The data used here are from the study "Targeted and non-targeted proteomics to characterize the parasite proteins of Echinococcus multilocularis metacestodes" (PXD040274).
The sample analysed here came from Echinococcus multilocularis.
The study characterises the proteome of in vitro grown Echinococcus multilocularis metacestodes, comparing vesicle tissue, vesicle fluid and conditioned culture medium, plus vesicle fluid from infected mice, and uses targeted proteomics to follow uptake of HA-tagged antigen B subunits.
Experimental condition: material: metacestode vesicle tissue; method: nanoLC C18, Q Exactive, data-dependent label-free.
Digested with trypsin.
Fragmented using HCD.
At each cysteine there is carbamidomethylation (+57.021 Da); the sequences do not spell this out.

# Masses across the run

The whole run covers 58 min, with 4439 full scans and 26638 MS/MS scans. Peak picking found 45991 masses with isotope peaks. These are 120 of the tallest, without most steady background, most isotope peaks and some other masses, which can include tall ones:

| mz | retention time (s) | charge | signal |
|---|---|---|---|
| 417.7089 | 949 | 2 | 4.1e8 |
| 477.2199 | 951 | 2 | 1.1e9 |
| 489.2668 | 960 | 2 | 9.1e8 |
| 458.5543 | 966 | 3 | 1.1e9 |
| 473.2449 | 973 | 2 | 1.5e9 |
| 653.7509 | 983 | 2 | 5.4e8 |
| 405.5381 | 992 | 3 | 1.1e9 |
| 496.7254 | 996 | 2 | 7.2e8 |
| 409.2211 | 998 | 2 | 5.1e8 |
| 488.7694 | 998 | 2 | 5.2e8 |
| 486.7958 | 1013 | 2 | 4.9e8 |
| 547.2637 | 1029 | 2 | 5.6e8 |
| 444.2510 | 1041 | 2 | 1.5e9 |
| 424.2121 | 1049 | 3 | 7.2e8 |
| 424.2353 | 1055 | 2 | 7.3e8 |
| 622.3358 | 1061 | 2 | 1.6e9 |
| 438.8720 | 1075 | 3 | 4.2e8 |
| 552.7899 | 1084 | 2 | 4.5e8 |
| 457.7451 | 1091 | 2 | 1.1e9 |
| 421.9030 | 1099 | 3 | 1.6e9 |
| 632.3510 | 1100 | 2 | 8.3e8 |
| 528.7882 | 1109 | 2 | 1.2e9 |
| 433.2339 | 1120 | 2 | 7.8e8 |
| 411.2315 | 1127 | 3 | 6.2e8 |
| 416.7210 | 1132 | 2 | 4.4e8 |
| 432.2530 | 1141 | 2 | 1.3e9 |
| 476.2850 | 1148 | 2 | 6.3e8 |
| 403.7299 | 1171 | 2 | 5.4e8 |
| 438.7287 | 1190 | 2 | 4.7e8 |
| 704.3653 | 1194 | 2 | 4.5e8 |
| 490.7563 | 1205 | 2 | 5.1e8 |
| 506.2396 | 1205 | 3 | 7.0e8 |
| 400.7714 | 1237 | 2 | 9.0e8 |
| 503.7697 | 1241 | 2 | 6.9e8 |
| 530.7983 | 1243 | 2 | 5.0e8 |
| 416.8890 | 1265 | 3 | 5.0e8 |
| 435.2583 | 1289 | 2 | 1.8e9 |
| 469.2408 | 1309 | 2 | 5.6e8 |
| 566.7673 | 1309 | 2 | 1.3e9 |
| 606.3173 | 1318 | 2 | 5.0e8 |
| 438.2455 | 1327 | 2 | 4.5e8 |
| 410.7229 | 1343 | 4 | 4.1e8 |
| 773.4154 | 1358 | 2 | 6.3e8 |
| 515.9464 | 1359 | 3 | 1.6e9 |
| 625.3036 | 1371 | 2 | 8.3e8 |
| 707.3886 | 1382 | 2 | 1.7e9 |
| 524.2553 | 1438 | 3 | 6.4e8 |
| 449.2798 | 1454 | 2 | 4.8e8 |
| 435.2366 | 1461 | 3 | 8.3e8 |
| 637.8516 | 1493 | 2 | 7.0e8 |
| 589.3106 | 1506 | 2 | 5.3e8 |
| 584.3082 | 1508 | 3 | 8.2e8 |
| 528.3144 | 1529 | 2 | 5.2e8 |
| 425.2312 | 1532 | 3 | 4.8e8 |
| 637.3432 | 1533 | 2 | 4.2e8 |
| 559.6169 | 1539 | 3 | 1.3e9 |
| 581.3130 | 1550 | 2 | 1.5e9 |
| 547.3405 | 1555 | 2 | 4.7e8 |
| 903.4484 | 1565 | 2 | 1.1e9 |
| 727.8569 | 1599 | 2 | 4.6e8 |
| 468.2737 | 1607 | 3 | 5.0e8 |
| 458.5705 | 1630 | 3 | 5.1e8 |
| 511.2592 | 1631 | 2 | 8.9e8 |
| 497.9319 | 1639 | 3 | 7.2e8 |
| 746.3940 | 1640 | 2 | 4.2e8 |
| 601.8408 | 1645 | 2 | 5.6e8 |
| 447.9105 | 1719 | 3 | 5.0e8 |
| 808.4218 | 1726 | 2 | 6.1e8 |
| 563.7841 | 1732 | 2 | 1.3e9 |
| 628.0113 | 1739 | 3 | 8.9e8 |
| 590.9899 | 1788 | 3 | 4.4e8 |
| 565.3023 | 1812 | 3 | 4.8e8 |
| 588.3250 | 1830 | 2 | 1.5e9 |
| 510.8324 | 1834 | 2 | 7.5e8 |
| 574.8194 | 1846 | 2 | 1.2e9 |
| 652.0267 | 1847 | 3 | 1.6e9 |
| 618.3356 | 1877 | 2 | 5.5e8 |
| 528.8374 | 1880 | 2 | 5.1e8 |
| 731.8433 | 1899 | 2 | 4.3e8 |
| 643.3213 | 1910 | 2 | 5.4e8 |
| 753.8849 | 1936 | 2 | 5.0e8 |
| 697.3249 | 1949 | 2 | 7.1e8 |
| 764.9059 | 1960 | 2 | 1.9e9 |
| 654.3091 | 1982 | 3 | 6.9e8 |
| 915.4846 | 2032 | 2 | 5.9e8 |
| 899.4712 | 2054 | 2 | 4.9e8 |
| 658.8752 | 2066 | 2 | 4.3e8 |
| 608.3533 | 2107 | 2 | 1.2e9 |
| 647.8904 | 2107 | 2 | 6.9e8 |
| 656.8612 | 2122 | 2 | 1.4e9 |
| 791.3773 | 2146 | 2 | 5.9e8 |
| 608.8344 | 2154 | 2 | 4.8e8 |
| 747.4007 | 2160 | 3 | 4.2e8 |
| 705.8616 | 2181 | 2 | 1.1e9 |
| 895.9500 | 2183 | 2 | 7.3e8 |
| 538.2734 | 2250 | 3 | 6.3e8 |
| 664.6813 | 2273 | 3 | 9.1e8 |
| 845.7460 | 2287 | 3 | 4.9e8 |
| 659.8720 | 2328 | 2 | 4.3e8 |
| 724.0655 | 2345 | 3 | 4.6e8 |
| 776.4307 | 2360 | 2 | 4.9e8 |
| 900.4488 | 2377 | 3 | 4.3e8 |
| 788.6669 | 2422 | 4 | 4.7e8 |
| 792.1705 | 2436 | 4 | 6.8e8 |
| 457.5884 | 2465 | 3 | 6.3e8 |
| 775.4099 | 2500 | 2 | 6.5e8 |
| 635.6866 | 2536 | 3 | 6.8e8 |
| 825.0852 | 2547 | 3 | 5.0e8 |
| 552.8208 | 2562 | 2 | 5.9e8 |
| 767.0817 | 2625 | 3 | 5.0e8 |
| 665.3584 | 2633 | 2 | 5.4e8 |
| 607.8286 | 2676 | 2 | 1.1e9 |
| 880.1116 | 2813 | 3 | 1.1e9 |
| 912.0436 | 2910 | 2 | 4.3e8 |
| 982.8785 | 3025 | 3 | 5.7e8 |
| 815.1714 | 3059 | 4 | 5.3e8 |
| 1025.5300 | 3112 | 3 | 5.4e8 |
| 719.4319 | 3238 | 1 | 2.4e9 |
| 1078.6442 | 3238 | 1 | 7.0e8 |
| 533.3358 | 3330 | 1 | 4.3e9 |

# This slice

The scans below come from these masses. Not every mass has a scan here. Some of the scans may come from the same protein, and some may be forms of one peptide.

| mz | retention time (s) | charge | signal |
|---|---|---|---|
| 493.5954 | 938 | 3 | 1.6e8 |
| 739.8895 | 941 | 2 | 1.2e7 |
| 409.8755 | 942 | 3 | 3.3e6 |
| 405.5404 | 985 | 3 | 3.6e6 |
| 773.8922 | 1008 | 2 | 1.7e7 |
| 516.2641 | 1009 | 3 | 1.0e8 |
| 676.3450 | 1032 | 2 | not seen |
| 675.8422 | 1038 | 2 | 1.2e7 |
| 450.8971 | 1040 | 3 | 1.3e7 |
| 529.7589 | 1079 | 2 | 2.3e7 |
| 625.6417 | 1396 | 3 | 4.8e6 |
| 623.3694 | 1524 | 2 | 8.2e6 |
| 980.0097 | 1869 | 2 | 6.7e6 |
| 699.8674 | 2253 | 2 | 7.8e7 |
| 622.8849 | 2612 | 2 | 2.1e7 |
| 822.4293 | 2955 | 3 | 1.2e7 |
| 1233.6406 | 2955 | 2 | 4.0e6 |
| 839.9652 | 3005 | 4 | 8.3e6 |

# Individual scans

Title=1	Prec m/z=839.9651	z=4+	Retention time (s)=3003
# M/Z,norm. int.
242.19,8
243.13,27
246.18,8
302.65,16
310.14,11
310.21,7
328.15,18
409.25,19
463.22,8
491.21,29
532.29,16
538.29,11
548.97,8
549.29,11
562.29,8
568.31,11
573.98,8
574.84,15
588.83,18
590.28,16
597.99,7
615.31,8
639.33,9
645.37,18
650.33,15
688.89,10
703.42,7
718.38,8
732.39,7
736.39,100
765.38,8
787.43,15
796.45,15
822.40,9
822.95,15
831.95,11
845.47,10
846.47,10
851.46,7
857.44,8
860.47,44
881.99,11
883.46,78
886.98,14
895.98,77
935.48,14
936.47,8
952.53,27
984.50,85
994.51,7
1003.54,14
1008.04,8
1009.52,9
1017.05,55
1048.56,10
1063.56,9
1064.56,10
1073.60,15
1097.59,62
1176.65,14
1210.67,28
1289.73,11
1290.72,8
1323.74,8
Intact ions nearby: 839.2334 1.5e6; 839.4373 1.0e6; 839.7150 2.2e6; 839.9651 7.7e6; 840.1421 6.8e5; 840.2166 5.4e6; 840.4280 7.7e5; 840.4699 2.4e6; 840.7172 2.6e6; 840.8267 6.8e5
Fragment ions: y2 = 246.18, y3 = 409.25, y4 = 538.29, y6 = 736.39, y7 = 883.46, y8 = 984.50, y9 = 1097.59, y10 = 1210.67, b2 = 242.19, b10(2+) = 532.29, b11 = 1176.65, b11(2+) = 588.83, b12 = 1289.73, b12(2+) = 645.37, b13(2+) = 688.89, b17(2+) = 831.95, b18(2+) = 860.47, b18(3+) = 573.98, b19(2+) = 895.98, b20(2+) = 952.53, b21(2+) = 1017.05, y6-H2O = 718.38, b17-H2O(2+) = 822.95, b18-H2O(2+) = 851.46, b19-H2O(2+) = 886.98, b21-H2O(2+) = 1008.04, internal IE = 243.13, internal PTE-H2O = 310.14, internal LPV = 310.21, internal PTE = 328.15, internal PTEY = 491.21, internal PTEYV = 590.28
Candidate sequences:
1. KLPVQHTAMGILSGGTAGAIEILITFPTEYVK at M+1 99%
From: Citrate transport protein (EmuJ_000902600, A0A068YA31)

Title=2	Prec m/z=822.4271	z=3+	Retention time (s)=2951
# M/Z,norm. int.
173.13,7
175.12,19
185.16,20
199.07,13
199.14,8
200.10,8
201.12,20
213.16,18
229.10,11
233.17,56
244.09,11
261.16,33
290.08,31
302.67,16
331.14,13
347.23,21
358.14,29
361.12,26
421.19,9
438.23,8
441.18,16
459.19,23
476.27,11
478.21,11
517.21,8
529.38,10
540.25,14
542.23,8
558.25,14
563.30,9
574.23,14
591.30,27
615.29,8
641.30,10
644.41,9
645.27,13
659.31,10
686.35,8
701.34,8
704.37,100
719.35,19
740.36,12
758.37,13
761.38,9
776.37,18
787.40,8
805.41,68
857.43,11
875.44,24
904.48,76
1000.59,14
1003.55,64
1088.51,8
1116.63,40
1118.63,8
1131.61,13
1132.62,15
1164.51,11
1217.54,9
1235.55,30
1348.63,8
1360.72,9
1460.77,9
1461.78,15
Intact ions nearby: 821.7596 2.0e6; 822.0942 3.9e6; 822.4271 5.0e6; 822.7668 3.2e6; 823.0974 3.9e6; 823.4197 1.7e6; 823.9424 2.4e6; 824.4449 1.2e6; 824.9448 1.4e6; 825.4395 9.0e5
Fragment ions: y3 = 347.23, y4 = 476.27, y6 = 704.37, y7 = 805.41, y8 = 904.48, y9 = 1003.55, y10 = 1116.63, b2 = 261.16, b3 = 421.19, b4 = 478.21, b5 = 591.30, b7 = 719.35, b8 = 776.37, b9 = 875.44, b11 = 1164.51, b12 = 1235.55, b13 = 1348.63, y6-H2O = 686.35, y7-H2O = 787.40, b7-H2O = 701.34, b8-H2O = 758.37, b9-H2O = 857.43, b12-H2O = 1217.54, a2 = 233.17, a5 = 563.30, internal VT-CO = 173.13, internal LV-CO = 185.16, internal VV = 199.14, internal VT = 201.12, internal LV = 213.16, internal PM = 229.10, internal CE = 290.08, internal LCG = 331.14, internal PME = 358.14, internal CEA = 361.12, internal TPME = 459.19
Candidate sequences:
1. FLCGLGAGVCEAILVVTPMETVK at M+1 99%
From: Citrate transport protein (EmuJ_000902600, A0A068YA31)

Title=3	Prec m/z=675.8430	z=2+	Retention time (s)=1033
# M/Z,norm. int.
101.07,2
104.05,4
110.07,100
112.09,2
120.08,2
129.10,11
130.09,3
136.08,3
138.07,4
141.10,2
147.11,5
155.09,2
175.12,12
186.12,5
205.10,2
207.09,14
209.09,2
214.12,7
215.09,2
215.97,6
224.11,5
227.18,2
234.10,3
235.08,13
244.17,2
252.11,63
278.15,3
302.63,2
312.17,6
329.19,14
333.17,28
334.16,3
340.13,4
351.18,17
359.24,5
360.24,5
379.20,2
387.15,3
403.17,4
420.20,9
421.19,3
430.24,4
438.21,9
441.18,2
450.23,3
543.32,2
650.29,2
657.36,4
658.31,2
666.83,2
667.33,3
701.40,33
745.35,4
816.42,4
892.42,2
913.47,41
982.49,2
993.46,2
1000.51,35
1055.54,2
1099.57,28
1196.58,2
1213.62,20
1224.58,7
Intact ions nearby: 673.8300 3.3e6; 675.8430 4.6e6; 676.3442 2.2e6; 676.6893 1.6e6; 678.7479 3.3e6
Fragment ions: y1 = 175.12, y3 = 329.19, y4 = 430.24, y5 = 543.32, y7 = 701.40, y8 = 816.42, y9 = 913.47, y10 = 1000.51, y11 = 1099.57, y12 = 1213.62, b2 = 252.11, b3 = 351.18, b4 = 438.21, b6 = 650.29, y3-NH3 = 312.17, y10-H2O = 982.49, y12-NH3 = 1196.58, b2-H2O = 234.10, b2-NH3 = 235.08, b3-H2O = 333.17, b4-H2O = 420.20, a2 = 224.11, precursor-H2O(2+) = 666.83, precursor-NH3(2+) = 667.33, internal NV-CO = 186.12, internal NV = 214.12, imm. H = 110.07, imm. R-NH3 = 112.09
Candidate sequences:
1. HNVSPDGTLTPGR 99%
From: Citrate transport protein (EmuJ_000902600, A0A068YA31)

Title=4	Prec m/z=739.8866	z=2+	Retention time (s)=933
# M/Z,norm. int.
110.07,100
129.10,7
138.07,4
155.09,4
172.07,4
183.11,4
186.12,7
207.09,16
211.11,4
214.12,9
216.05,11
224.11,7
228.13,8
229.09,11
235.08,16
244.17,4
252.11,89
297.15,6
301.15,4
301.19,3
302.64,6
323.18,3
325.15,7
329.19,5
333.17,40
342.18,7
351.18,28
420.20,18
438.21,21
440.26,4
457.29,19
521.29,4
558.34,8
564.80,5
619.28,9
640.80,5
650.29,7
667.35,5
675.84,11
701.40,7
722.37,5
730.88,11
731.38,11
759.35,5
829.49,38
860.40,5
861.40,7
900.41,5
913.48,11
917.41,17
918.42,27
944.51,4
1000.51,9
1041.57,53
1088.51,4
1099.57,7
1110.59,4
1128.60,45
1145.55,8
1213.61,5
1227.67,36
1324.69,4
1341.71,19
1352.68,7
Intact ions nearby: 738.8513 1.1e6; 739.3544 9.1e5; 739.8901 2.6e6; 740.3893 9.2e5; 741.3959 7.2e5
Against scan 3, this peptide measures about 128.09 Da heavier. The peaks in common include scan 3's b2, b3, b4 and b6. Shifted by that mass: scan 3's y3 to 457.29 (y4 here), y4 to 558.34 (y5 here), y7 to 829.49 (y8 here), y8 to 944.51 (y9 here), y9 to 1041.57 (y10 here).
Fragment ions: y4 = 457.29, y5 = 558.34, y8 = 829.49, y9 = 944.51, y10 = 1041.57, y10(2+) = 521.29, y11 = 1128.60, y11(2+) = 564.80, y12 = 1227.67, y13 = 1341.71, b2 = 252.11, b3 = 351.18, b4 = 438.21, b6 = 650.29, y1-H2O = 129.10, y4-NH3 = 440.26, y11-H2O = 1110.59, y13-NH3 = 1324.69, b2-NH3 = 235.08, b3-H2O = 333.17, b4-H2O = 420.20, a2 = 224.11, a3 = 323.18, precursor-H2O(2+) = 730.88, precursor-NH3(2+) = 731.38, internal NV-CO = 186.12, internal NV = 214.12, internal NVS = 301.15, imm. H = 110.07
Candidate sequences:
1. HNVSPDGTLTPGRK 99%
From: Citrate transport protein (EmuJ_000902600, A0A068YA31)

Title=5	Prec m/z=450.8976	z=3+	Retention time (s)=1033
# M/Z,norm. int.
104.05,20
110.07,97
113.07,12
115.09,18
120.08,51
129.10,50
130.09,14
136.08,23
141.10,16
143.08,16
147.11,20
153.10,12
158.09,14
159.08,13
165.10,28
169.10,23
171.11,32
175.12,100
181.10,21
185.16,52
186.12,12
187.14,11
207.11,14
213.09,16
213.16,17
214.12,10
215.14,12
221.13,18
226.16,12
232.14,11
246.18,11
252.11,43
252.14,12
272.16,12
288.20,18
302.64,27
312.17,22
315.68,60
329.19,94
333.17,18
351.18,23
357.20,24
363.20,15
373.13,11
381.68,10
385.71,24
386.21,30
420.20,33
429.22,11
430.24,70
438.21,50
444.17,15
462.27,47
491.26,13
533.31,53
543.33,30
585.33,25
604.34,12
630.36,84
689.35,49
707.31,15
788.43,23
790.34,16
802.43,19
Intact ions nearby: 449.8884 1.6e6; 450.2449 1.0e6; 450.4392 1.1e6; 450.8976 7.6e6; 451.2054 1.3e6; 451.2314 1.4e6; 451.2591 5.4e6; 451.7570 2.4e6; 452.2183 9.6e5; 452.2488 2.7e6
Same neutral mass as scan 3, at another charge and at about the same time. Shared peaks include scan 3's b2, b3, b4, y1, y3, y4 and y5.
Fragment ions: y1 = 175.12, y2 = 232.14, y3 = 329.19, y3(2+) = 165.10, y4 = 430.24, y5 = 543.33, y5(2+) = 272.16, b2 = 252.11, b3 = 351.18, b4 = 438.21, b7 = 707.31, y1-NH3 = 158.09, y3-NH3 = 312.17, y4-NH3(2+) = 207.11, b3-H2O = 333.17, b4-H2O = 420.20, b8-H2O = 790.34, imm. H = 110.07
Candidate sequences:
1. HNVSPDGTLTPGR 99%
From: Citrate transport protein (EmuJ_000902600, A0A068YA31)

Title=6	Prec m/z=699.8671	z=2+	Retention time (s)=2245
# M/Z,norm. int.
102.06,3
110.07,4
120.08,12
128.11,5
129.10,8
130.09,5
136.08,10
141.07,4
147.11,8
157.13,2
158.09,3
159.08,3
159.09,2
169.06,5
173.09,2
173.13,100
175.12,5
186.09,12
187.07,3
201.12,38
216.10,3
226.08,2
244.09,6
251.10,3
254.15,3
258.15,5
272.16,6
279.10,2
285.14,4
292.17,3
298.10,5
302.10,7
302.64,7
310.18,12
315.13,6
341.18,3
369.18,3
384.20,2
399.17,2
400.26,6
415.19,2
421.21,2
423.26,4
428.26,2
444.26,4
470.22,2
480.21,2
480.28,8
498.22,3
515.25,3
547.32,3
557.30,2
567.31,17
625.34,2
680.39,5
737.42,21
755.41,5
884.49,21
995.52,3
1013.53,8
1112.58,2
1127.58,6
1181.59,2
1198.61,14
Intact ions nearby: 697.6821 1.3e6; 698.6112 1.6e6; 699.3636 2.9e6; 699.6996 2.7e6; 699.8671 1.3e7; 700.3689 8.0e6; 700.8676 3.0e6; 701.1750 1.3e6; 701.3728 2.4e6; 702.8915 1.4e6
Fragment ions: y1 = 147.11, y2 = 310.18, y3 = 423.26, y4 = 480.28, y5 = 567.31, y6 = 680.39, y7 = 737.42, y8 = 884.49, y9 = 1013.53, y10 = 1127.58, y11 = 1198.61, b2 = 201.12, b3 = 272.16, b5 = 515.25, y1-H2O = 129.10, y1-NH3 = 130.09, y2-H2O = 292.17, y9-H2O = 995.52, y11-NH3 = 1181.59, b3-H2O = 254.15, b4-NH3 = 369.18, b5-NH3 = 498.22, a2 = 173.13, internal AN-CO = 158.09, internal AN = 186.09, internal NE-CO = 216.10, internal NE-H2O = 226.08, internal NE = 244.09, internal GLS = 258.15, internal ANE = 315.13, internal SGLY = 421.21, imm. E = 102.06, imm. F = 120.08, imm. Y = 136.08
Candidate sequences:
1. SIANEFGLSGLYK 99%
From: Citrate transport protein (EmuJ_000902600, A0A068YA31)
Probably mixed in: FHVLQPNFPPYPVDTPAR, charge 3, m/z 699.03; its peaks: y1 = 175.12, b3 = 384.20, y4 = 444.26, b5 = 625.34, y7 = 755.41, y10 = 1112.58

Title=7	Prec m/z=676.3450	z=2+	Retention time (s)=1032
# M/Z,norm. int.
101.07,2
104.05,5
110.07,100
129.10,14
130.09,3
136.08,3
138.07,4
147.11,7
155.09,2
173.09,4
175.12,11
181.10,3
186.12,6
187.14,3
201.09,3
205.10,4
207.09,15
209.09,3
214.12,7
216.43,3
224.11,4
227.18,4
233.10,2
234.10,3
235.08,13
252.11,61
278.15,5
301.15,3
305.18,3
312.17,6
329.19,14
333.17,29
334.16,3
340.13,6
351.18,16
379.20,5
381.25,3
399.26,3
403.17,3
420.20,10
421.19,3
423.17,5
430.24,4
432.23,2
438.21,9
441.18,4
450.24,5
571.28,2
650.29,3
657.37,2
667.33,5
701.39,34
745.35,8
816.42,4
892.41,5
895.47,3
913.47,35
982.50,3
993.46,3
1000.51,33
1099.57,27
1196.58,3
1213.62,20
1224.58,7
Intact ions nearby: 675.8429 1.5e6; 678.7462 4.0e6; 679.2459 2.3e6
Fragment ions: y1 = 175.12, y3 = 329.19, y4 = 430.24, y7 = 701.39, y8 = 816.42, y9 = 913.47, y10 = 1000.51, y11 = 1099.57, y12 = 1213.62, b2 = 252.11, b3 = 351.18, b4 = 438.21, b6 = 650.29, y3-NH3 = 312.17, y9-H2O = 895.47, y10-H2O = 982.50, y12-NH3 = 1196.58, b2-H2O = 234.10, b2-NH3 = 235.08, b3-H2O = 333.17, b4-H2O = 420.20, a2 = 224.11, precursor-NH3(2+) = 667.33, internal NV-CO = 186.12, internal NV = 214.12, internal NVS = 301.15, imm. H = 110.07
Candidate sequences:
1. HNVSPDGTLTPGR at M+1 99%
From: Citrate transport protein (EmuJ_000902600, A0A068YA31)

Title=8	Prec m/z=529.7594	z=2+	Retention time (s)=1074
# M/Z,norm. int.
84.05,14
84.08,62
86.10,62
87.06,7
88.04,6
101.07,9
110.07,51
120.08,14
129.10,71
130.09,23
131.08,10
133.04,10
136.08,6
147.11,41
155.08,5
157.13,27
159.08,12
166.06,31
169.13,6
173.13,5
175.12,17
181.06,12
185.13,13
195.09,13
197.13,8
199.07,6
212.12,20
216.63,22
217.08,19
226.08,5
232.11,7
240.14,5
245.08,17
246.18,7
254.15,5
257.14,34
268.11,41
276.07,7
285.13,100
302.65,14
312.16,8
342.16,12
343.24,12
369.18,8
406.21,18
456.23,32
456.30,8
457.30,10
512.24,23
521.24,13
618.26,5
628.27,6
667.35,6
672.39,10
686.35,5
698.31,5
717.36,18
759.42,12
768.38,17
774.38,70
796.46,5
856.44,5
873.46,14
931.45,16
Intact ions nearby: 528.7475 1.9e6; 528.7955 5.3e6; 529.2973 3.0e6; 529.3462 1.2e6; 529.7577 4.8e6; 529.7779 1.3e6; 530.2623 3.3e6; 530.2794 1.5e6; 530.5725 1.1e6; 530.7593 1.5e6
Fragment ions: y1 = 147.11, y2 = 246.18, y3 = 406.21, y4 = 521.24, y6 = 717.36, y7 = 774.38, y8(2+) = 456.23, b2 = 285.13, b3 = 342.16, y1-H2O = 129.10, y1-NH3 = 130.09, a2 = 257.14, internal GPV = 254.15, internal PVD = 312.16, internal GPVD = 369.18, imm. K-NH3 = 84.08, imm. D = 88.04, imm. H = 110.07, imm. F = 120.08, imm. C(cam) = 133.04
Candidate sequences:
1. FHGPVDCVK 99%
From: Citrate transport protein (EmuJ_000902600, A0A068YA31)

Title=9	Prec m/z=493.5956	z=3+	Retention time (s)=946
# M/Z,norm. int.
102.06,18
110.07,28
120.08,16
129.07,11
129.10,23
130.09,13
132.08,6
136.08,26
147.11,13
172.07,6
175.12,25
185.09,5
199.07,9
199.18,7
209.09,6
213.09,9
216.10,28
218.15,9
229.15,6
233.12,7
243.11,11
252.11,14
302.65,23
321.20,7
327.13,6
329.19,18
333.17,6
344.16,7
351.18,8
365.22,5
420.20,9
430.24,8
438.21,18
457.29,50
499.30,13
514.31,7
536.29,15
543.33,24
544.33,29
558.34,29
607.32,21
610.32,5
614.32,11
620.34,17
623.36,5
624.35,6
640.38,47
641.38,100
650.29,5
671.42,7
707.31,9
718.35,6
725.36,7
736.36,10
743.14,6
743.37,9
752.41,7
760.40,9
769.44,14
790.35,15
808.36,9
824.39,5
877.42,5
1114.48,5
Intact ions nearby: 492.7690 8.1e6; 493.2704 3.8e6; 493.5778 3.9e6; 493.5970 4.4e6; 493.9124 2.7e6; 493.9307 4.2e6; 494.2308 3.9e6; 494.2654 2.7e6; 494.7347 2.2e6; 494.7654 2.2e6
The same neutral mass as scan 4, in a different charge state and at about the same time. Recurring here: scan 4's b2, b3, b4, b6, y4 and y5.
Fragment ions: y1 = 147.11, y4 = 457.29, y4(2+) = 229.15, y5 = 558.34, y6 = 671.42, b2 = 252.11, b3 = 351.18, b4 = 438.21, b6 = 650.29, b7 = 707.31, b8 = 808.36, y1-H2O = 129.10, y1-NH3 = 130.09, b3-H2O = 333.17, b4-H2O = 420.20, b8-H2O = 790.35, imm. H = 110.07
Candidate sequences:
1. HNVSPDGTLTPGRK 99%
From: Citrate transport protein (EmuJ_000902600, A0A068YA31)

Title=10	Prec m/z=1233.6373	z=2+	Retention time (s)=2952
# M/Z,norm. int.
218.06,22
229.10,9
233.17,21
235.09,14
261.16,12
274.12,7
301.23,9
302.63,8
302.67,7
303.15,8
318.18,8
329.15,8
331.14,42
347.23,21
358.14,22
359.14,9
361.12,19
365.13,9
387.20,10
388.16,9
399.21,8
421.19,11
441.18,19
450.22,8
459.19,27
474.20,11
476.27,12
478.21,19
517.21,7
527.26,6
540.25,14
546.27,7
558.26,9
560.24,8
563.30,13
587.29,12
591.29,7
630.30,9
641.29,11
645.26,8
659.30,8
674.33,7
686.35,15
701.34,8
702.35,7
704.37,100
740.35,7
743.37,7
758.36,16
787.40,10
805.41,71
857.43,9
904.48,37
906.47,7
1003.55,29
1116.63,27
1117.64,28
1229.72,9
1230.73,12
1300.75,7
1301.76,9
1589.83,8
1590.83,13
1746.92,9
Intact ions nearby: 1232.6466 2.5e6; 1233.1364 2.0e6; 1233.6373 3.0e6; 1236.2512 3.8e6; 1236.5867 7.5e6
Fragment ions: y3 = 347.23, y4 = 476.27, y6 = 704.37, y7 = 805.41, y8 = 904.48, y9 = 1003.55, y10 = 1116.63, y11 = 1229.72, y12 = 1300.75, y14 = 1589.83, b2 = 261.16, b3 = 421.19, b4 = 478.21, b5 = 591.29, y6-H2O = 686.35, y7-H2O = 787.40, b7-H2O = 701.34, b8-H2O = 758.36, b9-H2O = 857.43, a2 = 233.17, a4 = 450.22, a5 = 563.30, internal CG = 218.06, internal PM = 229.10, internal LC = 274.12, internal LCG = 331.14, internal PME = 358.14, internal CEA = 361.12, internal CGLG = 388.16, internal TPME = 459.19, internal CEAI = 474.20, internal PMETV = 558.26, y10 13C = 1117.64, y11 13C = 1230.73, y14 13C = 1590.83
Candidate sequences:
1. FLCGLGAGVCEAILVVTPMETVK at M+2 99%
From: Citrate transport protein (EmuJ_000902600, A0A068YA31)

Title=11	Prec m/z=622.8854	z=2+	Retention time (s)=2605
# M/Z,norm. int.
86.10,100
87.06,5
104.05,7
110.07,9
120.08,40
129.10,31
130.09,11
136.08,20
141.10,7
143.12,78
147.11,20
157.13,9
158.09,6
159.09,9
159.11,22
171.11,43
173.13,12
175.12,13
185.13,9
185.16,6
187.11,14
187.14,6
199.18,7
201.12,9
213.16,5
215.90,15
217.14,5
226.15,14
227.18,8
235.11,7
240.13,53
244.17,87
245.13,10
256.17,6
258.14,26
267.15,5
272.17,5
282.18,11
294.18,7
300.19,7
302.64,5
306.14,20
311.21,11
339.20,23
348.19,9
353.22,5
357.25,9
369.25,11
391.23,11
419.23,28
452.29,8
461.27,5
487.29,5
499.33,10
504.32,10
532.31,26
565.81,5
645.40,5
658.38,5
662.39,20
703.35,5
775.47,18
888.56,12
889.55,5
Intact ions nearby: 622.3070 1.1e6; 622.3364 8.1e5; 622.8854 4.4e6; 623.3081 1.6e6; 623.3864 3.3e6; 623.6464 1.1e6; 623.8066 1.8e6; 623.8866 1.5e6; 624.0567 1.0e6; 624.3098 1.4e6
Fragment ions: y1 = 147.11, y2 = 244.17, y3 = 357.25, y5 = 499.33, y6 = 662.39, y7 = 775.47, y8 = 888.56, b2 = 171.11, b3 = 258.14, y1-H2O = 129.10, y1-NH3 = 130.09, y2-H2O = 226.15, b3-H2O = 240.13, b4-H2O = 339.20, b5-H2O = 452.29, a2 = 143.12, internal AI-CO = 157.13, internal SV-CO = 159.11, internal LS-CO = 173.13, internal AI = 185.13, internal VL-CO = 185.16, internal SV = 187.11, internal LL-CO = 199.18, internal LS = 201.12, internal VL = 213.16, internal LL = 227.18, internal YA = 235.11, internal AAI = 256.17, internal AIP = 282.18, internal LSV = 300.19, internal YAA = 306.14, internal LYA = 348.19, internal AAIP = 353.22, internal LYAA = 419.23, internal LLYA = 461.27, imm. L/I = 86.10, imm. Y = 136.08
Candidate sequences:
1. GLSVLLYAAIPK 99%
From: Citrate transport protein (EmuJ_000902600, A0A068YA31)

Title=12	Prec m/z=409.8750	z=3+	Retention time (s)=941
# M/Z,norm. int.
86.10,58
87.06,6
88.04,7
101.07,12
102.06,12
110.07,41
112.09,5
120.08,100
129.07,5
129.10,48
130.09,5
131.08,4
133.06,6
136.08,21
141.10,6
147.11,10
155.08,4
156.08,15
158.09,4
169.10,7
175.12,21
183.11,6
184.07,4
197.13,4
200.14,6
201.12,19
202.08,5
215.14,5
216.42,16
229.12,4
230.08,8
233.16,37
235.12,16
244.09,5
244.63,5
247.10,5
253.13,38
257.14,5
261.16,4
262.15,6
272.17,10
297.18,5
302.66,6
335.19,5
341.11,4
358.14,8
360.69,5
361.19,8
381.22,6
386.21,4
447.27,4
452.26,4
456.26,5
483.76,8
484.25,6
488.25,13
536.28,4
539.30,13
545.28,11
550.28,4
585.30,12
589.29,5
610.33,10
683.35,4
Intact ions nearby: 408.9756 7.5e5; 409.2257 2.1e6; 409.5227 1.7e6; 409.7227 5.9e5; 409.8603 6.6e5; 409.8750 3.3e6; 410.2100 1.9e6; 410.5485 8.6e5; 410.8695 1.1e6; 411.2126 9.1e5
Fragment ions: y1 = 156.08, y2 = 253.13, y3 = 381.22, y4 = 452.26, y5 = 539.30, y6 = 610.33, b2 = 261.16, b9(2+) = 488.25, y2-H2O = 235.12, y7-H2O(2+) = 360.69, y7-NH3(2+) = 361.19, a2 = 233.16, internal AK = 200.14, internal ND-CO = 202.08, internal ND = 230.08, internal DQ = 244.09, internal NDQ = 358.14, imm. L/I = 86.10, imm. N = 87.06, imm. D = 88.04, imm. Q = 101.07, imm. H = 110.07, imm. F = 120.08
Candidate sequences:
1. FINDQASAKPH 99%
From: Citrate transport protein (EmuJ_000902600, A0A068YA31)

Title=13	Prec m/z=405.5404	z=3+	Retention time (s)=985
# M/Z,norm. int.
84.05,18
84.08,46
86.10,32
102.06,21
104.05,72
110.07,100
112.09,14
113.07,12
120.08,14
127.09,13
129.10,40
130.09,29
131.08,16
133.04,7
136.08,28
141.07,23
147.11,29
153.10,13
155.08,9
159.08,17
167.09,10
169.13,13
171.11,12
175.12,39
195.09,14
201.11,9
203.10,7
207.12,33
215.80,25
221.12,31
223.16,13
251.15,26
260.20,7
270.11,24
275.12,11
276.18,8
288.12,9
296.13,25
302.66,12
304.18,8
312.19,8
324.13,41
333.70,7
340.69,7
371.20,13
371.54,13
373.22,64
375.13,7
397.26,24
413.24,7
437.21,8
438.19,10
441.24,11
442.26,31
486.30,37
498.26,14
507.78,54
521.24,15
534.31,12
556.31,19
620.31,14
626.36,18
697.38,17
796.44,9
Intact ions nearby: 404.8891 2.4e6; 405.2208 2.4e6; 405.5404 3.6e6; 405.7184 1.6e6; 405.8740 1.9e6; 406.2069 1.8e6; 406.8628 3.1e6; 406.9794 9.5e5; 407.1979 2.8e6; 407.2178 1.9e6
Against scan 8, the neutral mass is about 156.10 Da heavier. The peaks in common include scan 8's y1 and y4. Moved by the same mass: that scan's b2 to 441.24 (b3 here), b3 to 498.26 (b4 here).
Fragment ions: y1 = 147.11, y4 = 521.24, y5 = 620.31, b2 = 304.18, b3 = 441.24, b3(2+) = 221.12, b4 = 498.26, y1-H2O = 129.10, y1-NH3 = 130.09, a2 = 276.18, a3 = 413.24, internal VDC = 375.13, imm. K-NH3 = 84.08, imm. H = 110.07, imm. R-NH3 = 112.09, imm. F = 120.08, imm. C(cam) = 133.04
Candidate sequences:
1. RFHGPVDCVK 99%
From: Citrate transport protein (EmuJ_000902600, A0A068YA31)

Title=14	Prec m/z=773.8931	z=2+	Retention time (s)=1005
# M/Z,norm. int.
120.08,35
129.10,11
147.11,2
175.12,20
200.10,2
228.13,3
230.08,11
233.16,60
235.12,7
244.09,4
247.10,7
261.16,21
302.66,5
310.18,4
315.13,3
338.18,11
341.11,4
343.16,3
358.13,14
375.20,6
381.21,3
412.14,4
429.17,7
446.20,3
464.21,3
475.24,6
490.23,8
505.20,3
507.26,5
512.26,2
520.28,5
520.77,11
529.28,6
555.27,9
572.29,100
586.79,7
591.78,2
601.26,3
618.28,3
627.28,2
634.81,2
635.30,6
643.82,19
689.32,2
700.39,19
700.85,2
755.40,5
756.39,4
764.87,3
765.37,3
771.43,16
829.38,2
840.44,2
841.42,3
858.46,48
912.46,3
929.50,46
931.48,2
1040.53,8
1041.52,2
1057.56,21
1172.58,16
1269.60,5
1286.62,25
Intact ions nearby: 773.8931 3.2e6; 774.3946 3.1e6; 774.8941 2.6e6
Relative to scan 12, this peptide measures about 319.17 Da heavier. Recurring here: scan 12's b2. Shifted by that mass: that scan's y1 to 475.24 (y3 here), y2 to 572.29 (y4 here), y3 to 700.39 (y5 here), y4 to 771.43 (y6 here), y5 to 858.46 (y7 here).
Fragment ions: y1 = 175.12, y2 = 338.18, y3 = 475.24, y4 = 572.29, y5 = 700.39, y6 = 771.43, y7 = 858.46, y8 = 929.50, y9 = 1057.56, y9(2+) = 529.28, y10 = 1172.58, y10(2+) = 586.79, y11 = 1286.62, y11(2+) = 643.82, b2 = 261.16, b3 = 375.20, b4 = 490.23, b5 = 618.28, b6 = 689.32, y4-NH3 = 555.27, y7-H2O = 840.44, y7-NH3 = 841.42, y8-NH3 = 912.46, y9-NH3 = 1040.53, y9-H2O(2+) = 520.28, y9-NH3(2+) = 520.77, y11-NH3 = 1269.60, y11-H2O(2+) = 634.81, y11-NH3(2+) = 635.30, b5-NH3 = 601.26, b8-H2O = 829.38, a2 = 233.16, internal QA = 200.10, internal IN = 228.13, internal ND = 230.08, internal PH = 235.12, internal DQ = 244.09, internal DQA = 315.13, internal IND = 343.16, internal NDQ = 358.13, internal NDQA = 429.17, imm. F = 120.08
Candidate sequences:
1. FINDQASAKPHYR 99%
From: Citrate transport protein (EmuJ_000902600, A0A068YA31)

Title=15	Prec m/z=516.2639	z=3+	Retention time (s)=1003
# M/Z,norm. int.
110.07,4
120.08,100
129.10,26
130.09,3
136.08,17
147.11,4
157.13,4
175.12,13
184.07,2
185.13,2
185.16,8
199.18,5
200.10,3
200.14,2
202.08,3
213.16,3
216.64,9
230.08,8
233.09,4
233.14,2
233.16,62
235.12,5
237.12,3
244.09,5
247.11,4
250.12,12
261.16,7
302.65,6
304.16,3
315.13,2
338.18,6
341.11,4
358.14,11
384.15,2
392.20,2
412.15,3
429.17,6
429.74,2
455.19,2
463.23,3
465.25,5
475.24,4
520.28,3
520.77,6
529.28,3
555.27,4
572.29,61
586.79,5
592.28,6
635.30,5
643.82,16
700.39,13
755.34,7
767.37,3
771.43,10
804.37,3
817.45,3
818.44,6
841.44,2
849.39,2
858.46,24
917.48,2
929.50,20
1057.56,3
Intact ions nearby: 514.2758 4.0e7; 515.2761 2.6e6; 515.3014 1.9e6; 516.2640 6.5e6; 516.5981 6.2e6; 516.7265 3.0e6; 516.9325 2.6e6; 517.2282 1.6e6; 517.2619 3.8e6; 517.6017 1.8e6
Same neutral mass as scan 14, at another charge and at about the same time. Recurring here: scan 14's y5, y6, y7, y8, y9, y9(2+), y10(2+) and y11(2+).
Fragment ions: y1 = 175.12, y2 = 338.18, y3 = 475.24, y4 = 572.29, y5 = 700.39, y6 = 771.43, y7 = 858.46, y7(2+) = 429.74, y8 = 929.50, y8(2+) = 465.25, y9 = 1057.56, y9(2+) = 529.28, y10(2+) = 586.79, y11(2+) = 643.82, b2 = 261.16, y4-NH3 = 555.27, y7-NH3 = 841.44, y9-H2O(2+) = 520.28, y9-NH3(2+) = 520.77, y11-NH3(2+) = 635.30, a2 = 233.16, internal QA = 200.10, internal AK = 200.14, internal ND-CO = 202.08, internal ND = 230.08, internal PH = 235.12, internal DQ = 244.09, internal DQA = 315.13, internal NDQ = 358.14, internal NDQA = 429.17, imm. H = 110.07, imm. F = 120.08, imm. Y = 136.08
Candidate sequences:
1. FINDQASAKPHYR 99%
From: Citrate transport protein (EmuJ_000902600, A0A068YA31)

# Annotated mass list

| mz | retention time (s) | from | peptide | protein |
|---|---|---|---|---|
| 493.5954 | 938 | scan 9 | HNVSPDGTLTPGRK | Citrate transport protein (A0A068YA31) |
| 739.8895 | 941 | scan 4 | HNVSPDGTLTPGRK | Citrate transport protein (A0A068YA31) |
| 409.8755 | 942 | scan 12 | FINDQASAKPH | Citrate transport protein (A0A068YA31) |
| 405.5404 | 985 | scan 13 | RFHGPVDCVK | Citrate transport protein (A0A068YA31) |
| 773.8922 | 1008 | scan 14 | FINDQASAKPHYR | Citrate transport protein (A0A068YA31) |
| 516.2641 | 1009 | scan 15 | FINDQASAKPHYR | Citrate transport protein (A0A068YA31) |
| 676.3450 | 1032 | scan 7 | HNVSPDGTLTPGR at M+1 | Citrate transport protein (A0A068YA31) |
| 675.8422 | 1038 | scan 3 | HNVSPDGTLTPGR | Citrate transport protein (A0A068YA31) |
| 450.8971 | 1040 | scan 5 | HNVSPDGTLTPGR | Citrate transport protein (A0A068YA31) |
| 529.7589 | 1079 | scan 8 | FHGPVDCVK | Citrate transport protein (A0A068YA31) |
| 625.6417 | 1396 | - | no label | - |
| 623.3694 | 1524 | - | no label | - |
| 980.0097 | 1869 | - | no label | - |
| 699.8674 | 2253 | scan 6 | SIANEFGLSGLYK | Citrate transport protein (A0A068YA31) |
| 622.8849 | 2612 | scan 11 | GLSVLLYAAIPK | Citrate transport protein (A0A068YA31) |
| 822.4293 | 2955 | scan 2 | FLCGLGAGVCEAILVVTPMETVK at M+1 | Citrate transport protein (A0A068YA31) |
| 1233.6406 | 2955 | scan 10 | FLCGLGAGVCEAILVVTPMETVK at M+2 | Citrate transport protein (A0A068YA31) |
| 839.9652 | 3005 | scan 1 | KLPVQHTAMGILSGGTAGAIEILITFPTEYVK at M+1 | Citrate transport protein (A0A068YA31) |

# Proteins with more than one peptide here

- Scans 1, 2, 3, 4, 5, 6, 7, 8, 9, 10, 11, 12, 13, 14 and 15: 10 peptides of Citrate transport protein (EmuJ_000902600, A0A068YA31). These scans cover residues 4-35, 49-58, 72-83, 97-133, 136-148 and 156-168 of its 305 residues.